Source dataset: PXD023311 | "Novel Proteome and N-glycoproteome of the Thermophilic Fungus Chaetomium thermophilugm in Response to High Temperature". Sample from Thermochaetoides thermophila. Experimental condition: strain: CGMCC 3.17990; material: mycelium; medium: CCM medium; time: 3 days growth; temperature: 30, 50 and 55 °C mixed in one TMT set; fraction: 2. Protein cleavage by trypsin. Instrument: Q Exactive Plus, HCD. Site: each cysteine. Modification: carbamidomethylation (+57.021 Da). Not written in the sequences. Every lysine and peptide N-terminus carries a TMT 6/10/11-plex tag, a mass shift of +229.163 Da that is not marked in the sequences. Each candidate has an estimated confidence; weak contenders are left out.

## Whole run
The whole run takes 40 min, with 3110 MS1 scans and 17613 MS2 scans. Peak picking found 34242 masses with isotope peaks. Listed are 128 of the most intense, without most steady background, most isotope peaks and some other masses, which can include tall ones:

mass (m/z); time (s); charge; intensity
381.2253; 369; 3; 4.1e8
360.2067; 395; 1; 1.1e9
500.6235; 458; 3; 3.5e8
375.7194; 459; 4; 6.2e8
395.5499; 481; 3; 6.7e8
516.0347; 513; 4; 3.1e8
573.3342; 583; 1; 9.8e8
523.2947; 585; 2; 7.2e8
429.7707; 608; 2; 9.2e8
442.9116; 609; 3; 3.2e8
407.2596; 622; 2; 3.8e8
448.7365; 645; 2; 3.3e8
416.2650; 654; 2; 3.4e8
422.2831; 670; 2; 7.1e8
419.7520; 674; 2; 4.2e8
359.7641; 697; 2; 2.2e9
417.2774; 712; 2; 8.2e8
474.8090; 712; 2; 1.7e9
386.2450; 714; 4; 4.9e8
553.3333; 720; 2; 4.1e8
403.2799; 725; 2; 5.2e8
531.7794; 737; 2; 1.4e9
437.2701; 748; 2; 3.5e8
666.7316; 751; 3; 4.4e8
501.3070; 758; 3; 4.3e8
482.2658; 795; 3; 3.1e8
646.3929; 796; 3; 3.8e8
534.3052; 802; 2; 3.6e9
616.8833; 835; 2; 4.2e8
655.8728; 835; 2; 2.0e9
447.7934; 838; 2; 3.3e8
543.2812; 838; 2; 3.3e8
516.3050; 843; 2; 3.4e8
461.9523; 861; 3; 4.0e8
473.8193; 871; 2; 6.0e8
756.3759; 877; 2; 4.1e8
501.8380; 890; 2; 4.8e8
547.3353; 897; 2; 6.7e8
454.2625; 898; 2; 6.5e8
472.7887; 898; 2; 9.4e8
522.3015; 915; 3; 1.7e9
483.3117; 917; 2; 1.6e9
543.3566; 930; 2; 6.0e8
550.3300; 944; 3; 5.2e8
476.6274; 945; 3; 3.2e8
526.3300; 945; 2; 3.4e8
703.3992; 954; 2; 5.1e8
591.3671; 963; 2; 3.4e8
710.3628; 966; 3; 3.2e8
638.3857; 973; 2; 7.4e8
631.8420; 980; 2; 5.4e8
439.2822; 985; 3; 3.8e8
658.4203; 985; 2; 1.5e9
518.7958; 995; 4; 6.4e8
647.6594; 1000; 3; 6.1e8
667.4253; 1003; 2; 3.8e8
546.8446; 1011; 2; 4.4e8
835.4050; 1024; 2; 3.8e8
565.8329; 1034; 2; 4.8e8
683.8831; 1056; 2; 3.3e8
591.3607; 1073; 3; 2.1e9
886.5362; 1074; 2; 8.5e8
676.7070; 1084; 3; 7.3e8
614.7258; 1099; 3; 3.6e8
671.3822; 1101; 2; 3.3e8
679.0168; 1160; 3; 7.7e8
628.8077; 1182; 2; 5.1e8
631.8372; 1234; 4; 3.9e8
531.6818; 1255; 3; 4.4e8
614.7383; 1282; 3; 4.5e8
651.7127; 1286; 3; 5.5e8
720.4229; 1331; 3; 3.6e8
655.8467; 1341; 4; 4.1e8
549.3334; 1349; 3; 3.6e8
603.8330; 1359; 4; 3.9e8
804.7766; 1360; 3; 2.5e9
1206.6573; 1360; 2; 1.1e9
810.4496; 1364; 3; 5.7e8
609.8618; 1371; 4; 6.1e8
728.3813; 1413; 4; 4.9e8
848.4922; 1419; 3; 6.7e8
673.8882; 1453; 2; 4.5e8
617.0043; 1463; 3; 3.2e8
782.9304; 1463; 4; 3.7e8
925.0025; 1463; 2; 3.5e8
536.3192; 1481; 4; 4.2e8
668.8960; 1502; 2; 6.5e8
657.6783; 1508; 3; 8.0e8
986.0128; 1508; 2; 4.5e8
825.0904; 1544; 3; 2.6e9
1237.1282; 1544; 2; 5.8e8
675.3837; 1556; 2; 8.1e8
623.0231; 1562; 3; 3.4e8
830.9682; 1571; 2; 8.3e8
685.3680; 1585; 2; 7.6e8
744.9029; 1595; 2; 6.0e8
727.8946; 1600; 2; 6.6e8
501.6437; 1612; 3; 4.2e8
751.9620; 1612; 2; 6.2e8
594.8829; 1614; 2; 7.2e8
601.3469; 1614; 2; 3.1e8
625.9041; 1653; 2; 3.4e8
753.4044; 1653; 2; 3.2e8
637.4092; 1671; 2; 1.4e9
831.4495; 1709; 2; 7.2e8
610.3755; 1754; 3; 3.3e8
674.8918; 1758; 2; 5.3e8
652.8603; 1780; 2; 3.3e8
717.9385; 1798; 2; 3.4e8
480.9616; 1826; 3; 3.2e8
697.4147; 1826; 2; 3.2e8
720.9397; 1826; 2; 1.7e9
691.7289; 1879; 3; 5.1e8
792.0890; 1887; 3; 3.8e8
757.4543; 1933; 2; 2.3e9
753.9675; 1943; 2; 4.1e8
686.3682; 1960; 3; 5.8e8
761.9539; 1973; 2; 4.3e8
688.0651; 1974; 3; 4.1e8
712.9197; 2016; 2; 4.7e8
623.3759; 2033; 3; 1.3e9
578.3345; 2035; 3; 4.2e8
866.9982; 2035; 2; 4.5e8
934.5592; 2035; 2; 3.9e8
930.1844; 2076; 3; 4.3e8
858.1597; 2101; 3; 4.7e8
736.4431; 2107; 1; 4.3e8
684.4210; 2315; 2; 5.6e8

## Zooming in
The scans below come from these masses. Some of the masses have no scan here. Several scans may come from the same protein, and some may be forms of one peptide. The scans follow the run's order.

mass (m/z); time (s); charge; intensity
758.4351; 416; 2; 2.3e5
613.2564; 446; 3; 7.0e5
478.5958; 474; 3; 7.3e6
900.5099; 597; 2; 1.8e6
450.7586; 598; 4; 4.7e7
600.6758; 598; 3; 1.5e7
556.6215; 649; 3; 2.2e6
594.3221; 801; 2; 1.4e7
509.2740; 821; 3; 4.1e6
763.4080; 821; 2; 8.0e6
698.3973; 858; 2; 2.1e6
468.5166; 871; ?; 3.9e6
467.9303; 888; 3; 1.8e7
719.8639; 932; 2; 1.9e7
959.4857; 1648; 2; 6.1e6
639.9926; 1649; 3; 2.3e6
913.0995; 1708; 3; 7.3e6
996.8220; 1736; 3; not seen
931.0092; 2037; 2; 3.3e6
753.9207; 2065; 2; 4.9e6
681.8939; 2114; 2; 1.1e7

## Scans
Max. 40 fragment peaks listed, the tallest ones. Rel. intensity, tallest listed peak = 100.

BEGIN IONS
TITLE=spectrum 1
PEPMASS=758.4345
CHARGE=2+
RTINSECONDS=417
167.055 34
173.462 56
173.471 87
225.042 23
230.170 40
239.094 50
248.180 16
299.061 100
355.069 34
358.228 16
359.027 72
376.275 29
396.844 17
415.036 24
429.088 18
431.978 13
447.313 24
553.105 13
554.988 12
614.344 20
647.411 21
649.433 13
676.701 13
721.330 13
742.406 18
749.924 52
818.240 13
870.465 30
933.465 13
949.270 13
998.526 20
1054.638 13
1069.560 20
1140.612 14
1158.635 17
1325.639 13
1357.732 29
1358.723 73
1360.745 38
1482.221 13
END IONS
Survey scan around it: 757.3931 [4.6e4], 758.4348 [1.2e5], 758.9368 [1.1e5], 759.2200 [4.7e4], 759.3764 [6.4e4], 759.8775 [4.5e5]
Annotated peaks:
376.275 → y1 +K
447.313 → y2 +A
1158.635 → y8
358.228 → b1 +Q
614.344 → b3 +QQ
742.406 → b4 +Q
870.465 → b5 +Q
998.526 → b6 +Q
1069.560 → b7 +A
1140.612 → b8 +A
749.924 → precursor-NH3^2+
230.170 → cleaved tag
Candidate sequences:
1. QQQQQQAAK | 0.99

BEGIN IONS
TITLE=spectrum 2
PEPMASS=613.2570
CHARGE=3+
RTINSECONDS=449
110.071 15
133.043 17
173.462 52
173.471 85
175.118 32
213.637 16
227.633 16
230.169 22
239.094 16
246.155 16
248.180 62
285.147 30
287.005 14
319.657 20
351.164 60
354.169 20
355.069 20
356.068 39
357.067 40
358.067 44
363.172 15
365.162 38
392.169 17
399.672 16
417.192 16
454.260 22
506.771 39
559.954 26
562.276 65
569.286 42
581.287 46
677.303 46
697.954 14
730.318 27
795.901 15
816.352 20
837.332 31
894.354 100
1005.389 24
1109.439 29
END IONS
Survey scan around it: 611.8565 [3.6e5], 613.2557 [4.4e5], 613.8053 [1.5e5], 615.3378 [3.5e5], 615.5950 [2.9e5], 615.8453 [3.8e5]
Annotated peaks:
175.118 → y1 +R
392.169 → y3 +GC
562.276 → y5 +GL
677.303 → y6 +D
837.332 → y7 +C
894.354 → y8 +G
1109.439 → y10 +SQ
454.260 → b2 +SH
227.633 → b2^2+
569.286 → b3 +D
285.147 → b3^2+
365.162 → b4^2+ +C
816.352 → b5 +S
1005.389 → y9-NH3
399.672 → b5-H2O^2+
110.071 → Imm-H
133.043 → Imm-C(cam)
230.169 → cleaved tag
Candidate sequences:
1. SHDCSQGCDGLGCR | 0.99

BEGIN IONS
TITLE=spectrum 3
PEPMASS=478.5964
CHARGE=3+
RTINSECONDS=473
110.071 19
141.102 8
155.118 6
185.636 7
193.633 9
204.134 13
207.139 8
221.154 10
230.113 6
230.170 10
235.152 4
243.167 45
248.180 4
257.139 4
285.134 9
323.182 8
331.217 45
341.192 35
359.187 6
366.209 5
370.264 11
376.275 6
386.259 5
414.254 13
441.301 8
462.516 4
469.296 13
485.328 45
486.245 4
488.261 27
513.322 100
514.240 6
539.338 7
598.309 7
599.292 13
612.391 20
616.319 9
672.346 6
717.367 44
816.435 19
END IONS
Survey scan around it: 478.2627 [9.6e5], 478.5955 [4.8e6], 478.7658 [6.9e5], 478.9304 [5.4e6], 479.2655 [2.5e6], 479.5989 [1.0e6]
Annotated peaks: none
Candidate sequences: not identified

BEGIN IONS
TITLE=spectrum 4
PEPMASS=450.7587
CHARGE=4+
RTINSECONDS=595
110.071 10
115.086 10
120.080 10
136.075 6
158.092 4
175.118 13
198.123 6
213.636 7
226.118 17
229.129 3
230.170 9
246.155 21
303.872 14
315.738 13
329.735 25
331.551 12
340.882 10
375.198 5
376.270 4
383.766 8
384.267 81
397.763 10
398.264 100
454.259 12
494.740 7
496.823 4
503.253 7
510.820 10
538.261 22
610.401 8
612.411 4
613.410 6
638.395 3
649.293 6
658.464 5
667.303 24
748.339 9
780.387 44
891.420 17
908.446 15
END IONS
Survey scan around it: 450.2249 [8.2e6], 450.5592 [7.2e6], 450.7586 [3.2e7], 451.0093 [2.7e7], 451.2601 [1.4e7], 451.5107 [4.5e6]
Annotated peaks:
175.118 → y1 +R
246.155 → y2 +A
375.198 → y3 +E
538.261 → y4 +Y
667.303 → y5 +E
780.387 → y6 +L
908.446 → y7 +Q
503.253 → y8^2+ +P
658.464 → b2 +AK
329.735 → b2^2+
398.264 → b3^2+ +H
510.820 → b5^2+ +PQ
340.882 → b5^3+
158.092 → y1-NH3
229.129 → y2-NH3
649.293 → y5-H2O
891.420 → y7-NH3
494.740 → y8-NH3^2+
198.123 → internal PQ-CO
226.118 → internal PQ
110.071 → Imm-H
136.075 → Imm-Y
230.170 → cleaved tag
Candidate sequences:
1. AKHPQLEYEAR | 0.99

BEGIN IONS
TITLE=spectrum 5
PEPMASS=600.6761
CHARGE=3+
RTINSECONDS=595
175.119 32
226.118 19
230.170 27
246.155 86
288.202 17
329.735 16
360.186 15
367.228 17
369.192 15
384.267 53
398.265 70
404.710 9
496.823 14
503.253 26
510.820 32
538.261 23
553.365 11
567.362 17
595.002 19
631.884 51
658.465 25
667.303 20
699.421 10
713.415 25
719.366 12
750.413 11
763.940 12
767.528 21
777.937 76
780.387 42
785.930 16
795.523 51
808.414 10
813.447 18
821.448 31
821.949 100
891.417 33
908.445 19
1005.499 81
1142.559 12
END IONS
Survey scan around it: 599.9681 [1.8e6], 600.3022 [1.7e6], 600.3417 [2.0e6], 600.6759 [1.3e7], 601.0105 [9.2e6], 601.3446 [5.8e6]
Same neutral mass as scan 4, in a different charge state and at about the same time. The peaks in common include scan 4's b5^2+, y1, y2, y4, y5, y6, y7 and y8^2+.
Annotated peaks:
175.119 → y1 +R
246.155 → y2 +A
538.261 → y4 +YE
667.303 → y5 +E
780.387 → y6 +L
908.445 → y7 +Q
1005.499 → y8 +P
503.253 → y8^2+
1142.559 → y9 +H
750.413 → y10^2+ +K
658.465 → b2 +AK
329.735 → b2^2+
795.523 → b3 +H
398.265 → b3^2+
510.820 → b5^2+ +PQ
567.362 → b6^2+ +L
631.884 → b7^2+ +E
713.415 → b8^2+ +Y
777.937 → b9^2+ +E
813.447 → b10^2+ +A
891.417 → y7-NH3
767.528 → a3
595.002 → precursor-NH3^3+
226.118 → internal PQ
230.170 → cleaved tag
Candidate sequences:
1. AKHPQLEYEAR | 0.99

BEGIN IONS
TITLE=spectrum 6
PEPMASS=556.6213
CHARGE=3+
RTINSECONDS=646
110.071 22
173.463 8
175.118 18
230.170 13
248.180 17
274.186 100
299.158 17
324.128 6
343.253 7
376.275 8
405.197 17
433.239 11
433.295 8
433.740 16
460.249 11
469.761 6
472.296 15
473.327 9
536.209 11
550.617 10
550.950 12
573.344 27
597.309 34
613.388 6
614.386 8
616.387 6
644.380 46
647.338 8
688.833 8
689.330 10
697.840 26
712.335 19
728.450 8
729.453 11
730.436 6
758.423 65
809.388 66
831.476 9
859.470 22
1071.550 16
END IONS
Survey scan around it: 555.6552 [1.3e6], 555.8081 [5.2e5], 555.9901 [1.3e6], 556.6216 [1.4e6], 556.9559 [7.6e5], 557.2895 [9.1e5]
Annotated peaks:
175.118 → y1 +R
274.186 → y2 +V
460.249 → y4 +AD
597.309 → y5 +H
299.158 → y5^2+
712.335 → y6 +D
809.388 → y7 +P
405.197 → y7^2+
343.253 → b1 +L
472.296 → b2 +E
573.344 → b3 +T
644.380 → b4 +A
758.423 → b5 +N
859.470 → b6 +T
1071.550 → b8 +PD
697.840 → b11^2+ +HAD
688.833 → b11-H2O^2+
689.330 → b11-NH3^2+
616.387 → a4
831.476 → a6
550.617 → precursor-H2O^3+
550.950 → precursor-NH3^3+
324.128 → internal DHA
536.209 → internal PDHAD
110.071 → Imm-H
230.170 → cleaved tag
Candidate sequences:
1. LETANTPDHADVR | 0.99

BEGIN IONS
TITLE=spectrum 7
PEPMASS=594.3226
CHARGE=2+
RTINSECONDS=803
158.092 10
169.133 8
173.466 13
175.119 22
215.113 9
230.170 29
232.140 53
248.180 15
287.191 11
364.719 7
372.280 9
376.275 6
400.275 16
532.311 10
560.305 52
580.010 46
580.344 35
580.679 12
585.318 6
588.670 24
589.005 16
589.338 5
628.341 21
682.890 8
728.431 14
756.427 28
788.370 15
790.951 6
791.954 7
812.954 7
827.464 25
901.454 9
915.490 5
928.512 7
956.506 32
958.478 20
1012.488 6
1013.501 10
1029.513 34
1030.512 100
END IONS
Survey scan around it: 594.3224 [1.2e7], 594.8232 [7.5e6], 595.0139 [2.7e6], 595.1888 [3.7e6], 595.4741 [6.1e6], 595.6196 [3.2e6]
Annotated peaks:
175.119 → y1 +R
232.140 → y2 +G
628.341 → y6
788.370 → y7 +C
901.454 → y8 +L
287.191 → b1 +G
400.275 → b2 +L
560.305 → b3 +C
756.427 → b5 +PV
827.464 → b6 +A
956.506 → b7 +E
158.092 → y1-NH3
215.113 → y2-NH3
372.280 → a2
532.311 → a3
728.431 → a5
928.512 → a7
585.318 → precursor-H2O^2+
230.170 → cleaved tag
Candidate sequences:
1. GLCPVAEGR | 0.99

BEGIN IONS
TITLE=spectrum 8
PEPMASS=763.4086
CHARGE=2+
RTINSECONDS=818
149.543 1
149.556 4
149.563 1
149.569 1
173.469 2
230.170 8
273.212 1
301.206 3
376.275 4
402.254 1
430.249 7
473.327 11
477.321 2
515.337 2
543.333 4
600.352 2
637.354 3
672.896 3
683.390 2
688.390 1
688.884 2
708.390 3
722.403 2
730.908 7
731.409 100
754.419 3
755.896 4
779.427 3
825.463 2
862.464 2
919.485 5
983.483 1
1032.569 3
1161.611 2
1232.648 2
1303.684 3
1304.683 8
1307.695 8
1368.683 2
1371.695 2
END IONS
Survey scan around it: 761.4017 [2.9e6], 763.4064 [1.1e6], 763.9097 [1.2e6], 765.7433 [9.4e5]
Annotated peaks:
376.275 → y1 +K
477.321 → y2 +T
637.354 → y3 +C
708.390 → y4 +A
779.427 → y5 +A
983.483 → y7 +GM(ox)
301.206 → b1 +A
430.249 → b2 +E
543.333 → b3 +L
600.352 → b4 +G
862.464 → y6-CH4SO
919.485 → y7-CH4SO
1032.569 → y8-CH4SO
1161.611 → y9-CH4SO
683.390 → b5-CH4SO
825.463 → b7-CH4SO
273.212 → a1
402.254 → a2
515.337 → a3
731.409 → precursor-CH4SO^2+
230.170 → cleaved tag
Candidate sequences:
1. AELGM(ox)AACTK | 0.99

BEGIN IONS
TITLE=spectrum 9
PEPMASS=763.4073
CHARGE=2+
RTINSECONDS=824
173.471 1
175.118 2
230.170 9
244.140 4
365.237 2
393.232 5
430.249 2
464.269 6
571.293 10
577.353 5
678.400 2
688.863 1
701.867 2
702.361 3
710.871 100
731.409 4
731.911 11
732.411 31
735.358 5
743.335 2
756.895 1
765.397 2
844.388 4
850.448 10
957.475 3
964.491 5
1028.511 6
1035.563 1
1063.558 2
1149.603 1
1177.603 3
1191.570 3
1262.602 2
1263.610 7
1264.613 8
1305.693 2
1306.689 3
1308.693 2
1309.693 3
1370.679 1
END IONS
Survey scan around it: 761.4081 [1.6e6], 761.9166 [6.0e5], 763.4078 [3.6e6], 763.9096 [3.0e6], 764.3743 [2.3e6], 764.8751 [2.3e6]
Annotated peaks:
430.249 → b2 +AE
731.409 → precursor-CH4SO^2+
230.170 → cleaved tag
Candidate sequences:
1. AELGM(ox)AACTK | 0.55

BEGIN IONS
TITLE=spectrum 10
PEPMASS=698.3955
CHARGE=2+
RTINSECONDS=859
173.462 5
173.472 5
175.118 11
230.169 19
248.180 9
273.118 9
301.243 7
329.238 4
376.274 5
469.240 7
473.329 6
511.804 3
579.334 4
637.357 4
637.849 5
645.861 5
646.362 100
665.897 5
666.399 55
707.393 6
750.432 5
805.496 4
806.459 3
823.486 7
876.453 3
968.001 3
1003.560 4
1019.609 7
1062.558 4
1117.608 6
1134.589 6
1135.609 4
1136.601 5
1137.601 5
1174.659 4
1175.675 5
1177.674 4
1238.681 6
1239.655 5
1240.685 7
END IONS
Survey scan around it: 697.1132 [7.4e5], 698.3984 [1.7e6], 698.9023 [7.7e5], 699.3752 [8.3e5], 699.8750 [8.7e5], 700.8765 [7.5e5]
Annotated peaks:
376.274 → y1 +K
473.329 → y2 +P
750.432 → y4 +YN
329.238 → b1 +V
646.362 → b4 +TTN(deam)
301.243 → a1
230.169 → cleaved tag
Candidate sequences:
1. VTTN(deam)YNPK | 0.90

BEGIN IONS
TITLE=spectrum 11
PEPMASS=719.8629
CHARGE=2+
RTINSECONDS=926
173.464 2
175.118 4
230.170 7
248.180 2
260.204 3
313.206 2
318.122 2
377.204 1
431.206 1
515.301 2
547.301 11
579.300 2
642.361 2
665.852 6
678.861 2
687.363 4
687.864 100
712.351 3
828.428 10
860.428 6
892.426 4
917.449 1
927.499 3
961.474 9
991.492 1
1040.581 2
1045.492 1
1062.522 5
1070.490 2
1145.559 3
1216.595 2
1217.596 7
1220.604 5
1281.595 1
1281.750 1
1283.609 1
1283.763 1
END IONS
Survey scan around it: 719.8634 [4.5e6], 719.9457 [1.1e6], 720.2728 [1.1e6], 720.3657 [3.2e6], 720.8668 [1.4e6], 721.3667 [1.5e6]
Annotated peaks:
175.118 → y1 +R
547.301 → y4 +VLC
860.428 → y7 +PTD
961.474 → y8 +T
1062.522 → y9 +T
377.204 → b1 +M(ox)
579.300 → b3 +TT
892.426 → b6 +PTD
991.492 → b7 +V
318.122 → y2-NH3
431.206 → y3-NH3
1045.492 → y9-NH3
515.301 → b3-CH4SO
828.428 → b6-CH4SO
927.499 → b7-CH4SO
1040.581 → b8-CH4SO
687.864 → precursor-CH4SO^2+
230.170 → cleaved tag
Candidate sequences:
1. M(ox)TTPTDVLCR | 0.99

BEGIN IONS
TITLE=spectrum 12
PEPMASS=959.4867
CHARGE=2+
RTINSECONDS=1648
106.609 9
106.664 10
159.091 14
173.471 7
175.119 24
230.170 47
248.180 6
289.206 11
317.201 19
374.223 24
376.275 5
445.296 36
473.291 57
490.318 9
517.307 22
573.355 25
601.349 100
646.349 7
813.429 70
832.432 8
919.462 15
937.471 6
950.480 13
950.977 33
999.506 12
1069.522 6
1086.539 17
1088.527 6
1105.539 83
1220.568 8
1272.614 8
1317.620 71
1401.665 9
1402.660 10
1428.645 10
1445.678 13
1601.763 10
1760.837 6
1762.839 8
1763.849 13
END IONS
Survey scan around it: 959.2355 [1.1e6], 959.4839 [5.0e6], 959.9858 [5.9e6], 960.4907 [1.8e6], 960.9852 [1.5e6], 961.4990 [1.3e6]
Annotated peaks:
175.119 → y1 +R
517.307 → y4 +QTL
646.349 → y5 +E
832.432 → y6 +W
919.462 → y7 +S
1105.539 → y8 +W
1220.568 → y9 +D
1317.620 → y10 +P
1445.678 → y11 +Q
1601.763 → y13 +GV
317.201 → b1 +S
374.223 → b2 +G
473.291 → b3 +V
601.349 → b4 +Q
813.429 → b6 +PD
999.506 → b7 +W
1086.539 → b8 +S
1272.614 → b9 +W
1401.665 → b10 +E
1428.645 → y11-NH3
1069.522 → b8-NH3
289.206 → a1
445.296 → a3
573.355 → a4
950.480 → precursor-H2O^2+
950.977 → precursor-NH3^2+
159.091 → Imm-W
230.170 → cleaved tag
1402.660 → b10 13C
Candidate sequences:
1. SGVQPDWSWEQTLR | 0.99

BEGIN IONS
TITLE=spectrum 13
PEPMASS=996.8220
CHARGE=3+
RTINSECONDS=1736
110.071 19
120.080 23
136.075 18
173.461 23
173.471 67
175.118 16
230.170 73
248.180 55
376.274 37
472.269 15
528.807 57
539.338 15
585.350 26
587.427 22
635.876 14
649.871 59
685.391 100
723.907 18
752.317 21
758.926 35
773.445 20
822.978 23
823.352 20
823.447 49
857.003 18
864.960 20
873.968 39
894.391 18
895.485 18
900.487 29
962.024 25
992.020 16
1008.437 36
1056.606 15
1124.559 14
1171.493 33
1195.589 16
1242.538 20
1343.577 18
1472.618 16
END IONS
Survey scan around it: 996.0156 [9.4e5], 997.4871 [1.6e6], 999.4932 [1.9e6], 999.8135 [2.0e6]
Annotated peaks:
175.118 → y1 +R
752.317 → y6
823.352 → y7 +A
894.391 → y8 +A
1008.437 → y9 +N
1171.493 → y10 +Y
1242.538 → y11 +A
1343.577 → y12 +T
1472.618 → y13 +E
587.427 → b1 +K
1056.606 → b6
528.807 → b6^2+
585.350 → b7^2+ +L
649.871 → b8^2+ +E
685.391 → b9^2+ +A
758.926 → b10^2+ +F
823.447 → b11^2+ +E
873.968 → b12^2+ +T
864.960 → b12-H2O^2+
900.487 → b13-H2O^2+
120.080 → Imm-F
136.075 → Imm-Y
230.170 → cleaved tag
Candidate sequences:
1. KPAGEDLEAFETAYNAACGCISR | 0.99

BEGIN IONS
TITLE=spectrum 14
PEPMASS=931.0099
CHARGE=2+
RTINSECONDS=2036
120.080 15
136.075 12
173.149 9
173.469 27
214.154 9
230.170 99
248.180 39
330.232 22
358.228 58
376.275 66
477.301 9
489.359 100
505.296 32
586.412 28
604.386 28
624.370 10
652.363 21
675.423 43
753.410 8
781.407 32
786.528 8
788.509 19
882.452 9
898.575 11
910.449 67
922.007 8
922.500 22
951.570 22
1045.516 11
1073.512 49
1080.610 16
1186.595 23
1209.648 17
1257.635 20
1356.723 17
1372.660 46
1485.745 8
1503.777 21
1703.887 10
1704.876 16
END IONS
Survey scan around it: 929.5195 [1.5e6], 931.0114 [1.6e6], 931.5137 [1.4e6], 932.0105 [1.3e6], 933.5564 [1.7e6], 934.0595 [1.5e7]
Annotated peaks:
376.275 → y1 +K
489.359 → y2 +L
604.386 → y3 +D
675.423 → y4 +A
788.509 → y5 +I
951.570 → y6 +Y
1080.610 → y7 +E
1209.648 → y8 +E
1356.723 → y9 +F
1503.777 → y10 +F
358.228 → b1 +Q
505.296 → b2 +F
652.363 → b3 +F
781.407 → b4 +E
910.449 → b5 +E
1073.512 → b6 +Y
1186.595 → b7 +I
1257.635 → b8 +A
1372.660 → b9 +D
1485.745 → b10 +L
330.232 → a1
477.301 → a2
624.370 → a3
753.410 → a4
882.452 → a5
1045.516 → a6
922.007 → precursor-H2O^2+
922.500 → precursor-NH3^2+
120.080 → Imm-F
136.075 → Imm-Y
230.170 → cleaved tag
Candidate sequences:
1. QFFEEYIADLK | 0.99

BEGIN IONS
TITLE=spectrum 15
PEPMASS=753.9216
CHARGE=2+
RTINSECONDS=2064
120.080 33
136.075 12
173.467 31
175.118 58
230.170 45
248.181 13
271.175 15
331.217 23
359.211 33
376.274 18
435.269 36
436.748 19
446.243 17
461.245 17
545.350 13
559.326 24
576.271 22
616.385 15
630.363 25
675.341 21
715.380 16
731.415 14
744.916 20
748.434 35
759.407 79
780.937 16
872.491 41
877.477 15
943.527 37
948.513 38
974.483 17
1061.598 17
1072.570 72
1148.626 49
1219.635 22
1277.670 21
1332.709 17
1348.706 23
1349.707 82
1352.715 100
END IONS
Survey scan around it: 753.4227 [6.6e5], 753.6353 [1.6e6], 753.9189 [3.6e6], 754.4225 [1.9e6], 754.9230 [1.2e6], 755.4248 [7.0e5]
Annotated peaks:
175.118 → y1 +R
435.269 → y3 +FL
748.434 → y6 +LAE
877.477 → y7 +E
948.513 → y8 +A
1061.598 → y9 +L
1148.626 → y10 +S
359.211 → b1 +E
446.243 → b2 +S
559.326 → b3 +L
630.363 → b4 +A
759.407 → b5 +E
872.491 → b6 +L
943.527 → b7 +A
1072.570 → b8 +E
1219.635 → b9 +F
1332.709 → b10 +L
271.175 → y2-NH3
331.217 → a1
731.415 → a5
744.916 → precursor-H2O^2+
120.080 → Imm-F
230.170 → cleaved tag
Candidate sequences:
1. ESLAELAEFLR | 0.99

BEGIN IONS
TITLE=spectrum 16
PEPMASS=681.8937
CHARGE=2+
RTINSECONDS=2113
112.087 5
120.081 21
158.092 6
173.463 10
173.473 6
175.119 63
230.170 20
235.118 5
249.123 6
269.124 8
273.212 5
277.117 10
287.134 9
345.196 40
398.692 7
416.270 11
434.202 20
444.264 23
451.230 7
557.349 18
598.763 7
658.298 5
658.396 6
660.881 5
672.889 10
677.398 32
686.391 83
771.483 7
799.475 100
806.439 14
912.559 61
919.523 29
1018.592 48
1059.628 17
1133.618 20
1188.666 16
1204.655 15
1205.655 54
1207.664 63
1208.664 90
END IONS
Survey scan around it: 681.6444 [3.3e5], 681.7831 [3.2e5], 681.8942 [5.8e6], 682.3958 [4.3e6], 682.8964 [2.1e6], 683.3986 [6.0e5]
Annotated peaks:
175.119 → y1 +R
451.230 → y3 +FE
677.398 → y5 +LI
806.439 → y6 +E
919.523 → y7 +L
1018.592 → y8 +V
345.196 → b1 +D
444.264 → b2 +V
557.349 → b3 +L
686.391 → b4 +E
799.475 → b5 +L
912.559 → b6 +I
1059.628 → b7 +F
1188.666 → b8 +E
158.092 → y1-NH3
287.134 → y2-NH3
434.202 → y3-NH3
416.270 → a2
658.396 → a4
771.483 → a5
672.889 → precursor-H2O^2+
249.123 → internal FE-CO
277.117 → internal FE
112.087 → Imm-R-NH3
120.081 → Imm-F
230.170 → cleaved tag
Candidate sequences:
1. DVLELIFER | 0.99

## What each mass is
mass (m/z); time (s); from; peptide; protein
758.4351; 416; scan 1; QQQQQQAAK; non-specific serine/threonine protein kinase (G0RZX2)
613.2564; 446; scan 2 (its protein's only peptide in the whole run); SHDCSQGCDGLGCR; VWFA domain-containing protein (G0S7Y5) (rests on one peptide)
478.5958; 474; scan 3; not assigned; -
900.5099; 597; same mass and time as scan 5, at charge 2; AKHPQLEYEAR; non-specific serine/threonine protein kinase (G0RZX2)
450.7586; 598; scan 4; AKHPQLEYEAR; non-specific serine/threonine protein kinase (G0RZX2)
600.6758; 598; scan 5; AKHPQLEYEAR; non-specific serine/threonine protein kinase (G0RZX2)
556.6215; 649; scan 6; LETANTPDHADVR; Signal recognition particle subunit SRP72 (G0S7U1)
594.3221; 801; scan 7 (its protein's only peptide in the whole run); GLCPVAEGR; AB hydrolase-1 domain-containing protein (G0S2Q4) (rests on one peptide)
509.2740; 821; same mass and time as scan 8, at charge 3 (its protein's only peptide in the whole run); AELGM(ox)AACTK; H/ACA ribonucleoprotein complex subunit 2 (G0SEE5) (rests on one peptide)
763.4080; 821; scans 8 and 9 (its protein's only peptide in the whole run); AELGM(ox)AACTK; H/ACA ribonucleoprotein complex subunit 2 (G0SEE5) (rests on one peptide)
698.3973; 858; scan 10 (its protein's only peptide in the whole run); VTTN(deam)YNPK; Alpha-1,2-mannosyltransferase-like protein (G0S7Q1) (rests on one peptide)
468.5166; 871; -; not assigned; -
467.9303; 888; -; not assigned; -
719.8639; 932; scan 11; M(ox)TTPTDVLCR; non-specific serine/threonine protein kinase (G0RZX2)
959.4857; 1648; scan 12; SGVQPDWSWEQTLR; Uncharacterized protein (G0SEW7)
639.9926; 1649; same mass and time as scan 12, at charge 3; SGVQPDWSWEQTLR; Uncharacterized protein (G0SEW7)
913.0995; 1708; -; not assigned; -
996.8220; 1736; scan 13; KPAGEDLEAFETAYNAACGCISR; Signal recognition particle subunit SRP72 (G0S7U1)
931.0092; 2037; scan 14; QFFEEYIADLK; Uncharacterized protein (G0SEW7)
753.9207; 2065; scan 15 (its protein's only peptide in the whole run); ESLAELAEFLR; Uncharacterized protein (G0SD55) (rests on one peptide)
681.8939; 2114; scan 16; DVLELIFER; Uncharacterized protein (G0SEW7)

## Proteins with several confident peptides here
- Scans 1, 4, 5 and 11: 3 peptides of non-specific serine/threonine protein kinase (CTHT_0007940, G0RZX2, Chaetomium thermophilum). These scans cover residues 55-65, 244-253 and 330-338 of its 389 residues.
- Scans 6 and 13: 2 peptides of Signal recognition particle subunit SRP72 (CTHT_0028810, G0S7U1, Chaetomium thermophilum). These scans cover residues 177-199 and 414-426 of its 682 residues.
- Scans 12, 14 and 16: 3 peptides of Uncharacterized protein (CTHT_0059960, G0SEW7, Chaetomium thermophilum). These scans cover residues 163-176, 263-273 and 471-479 of its 888 residues.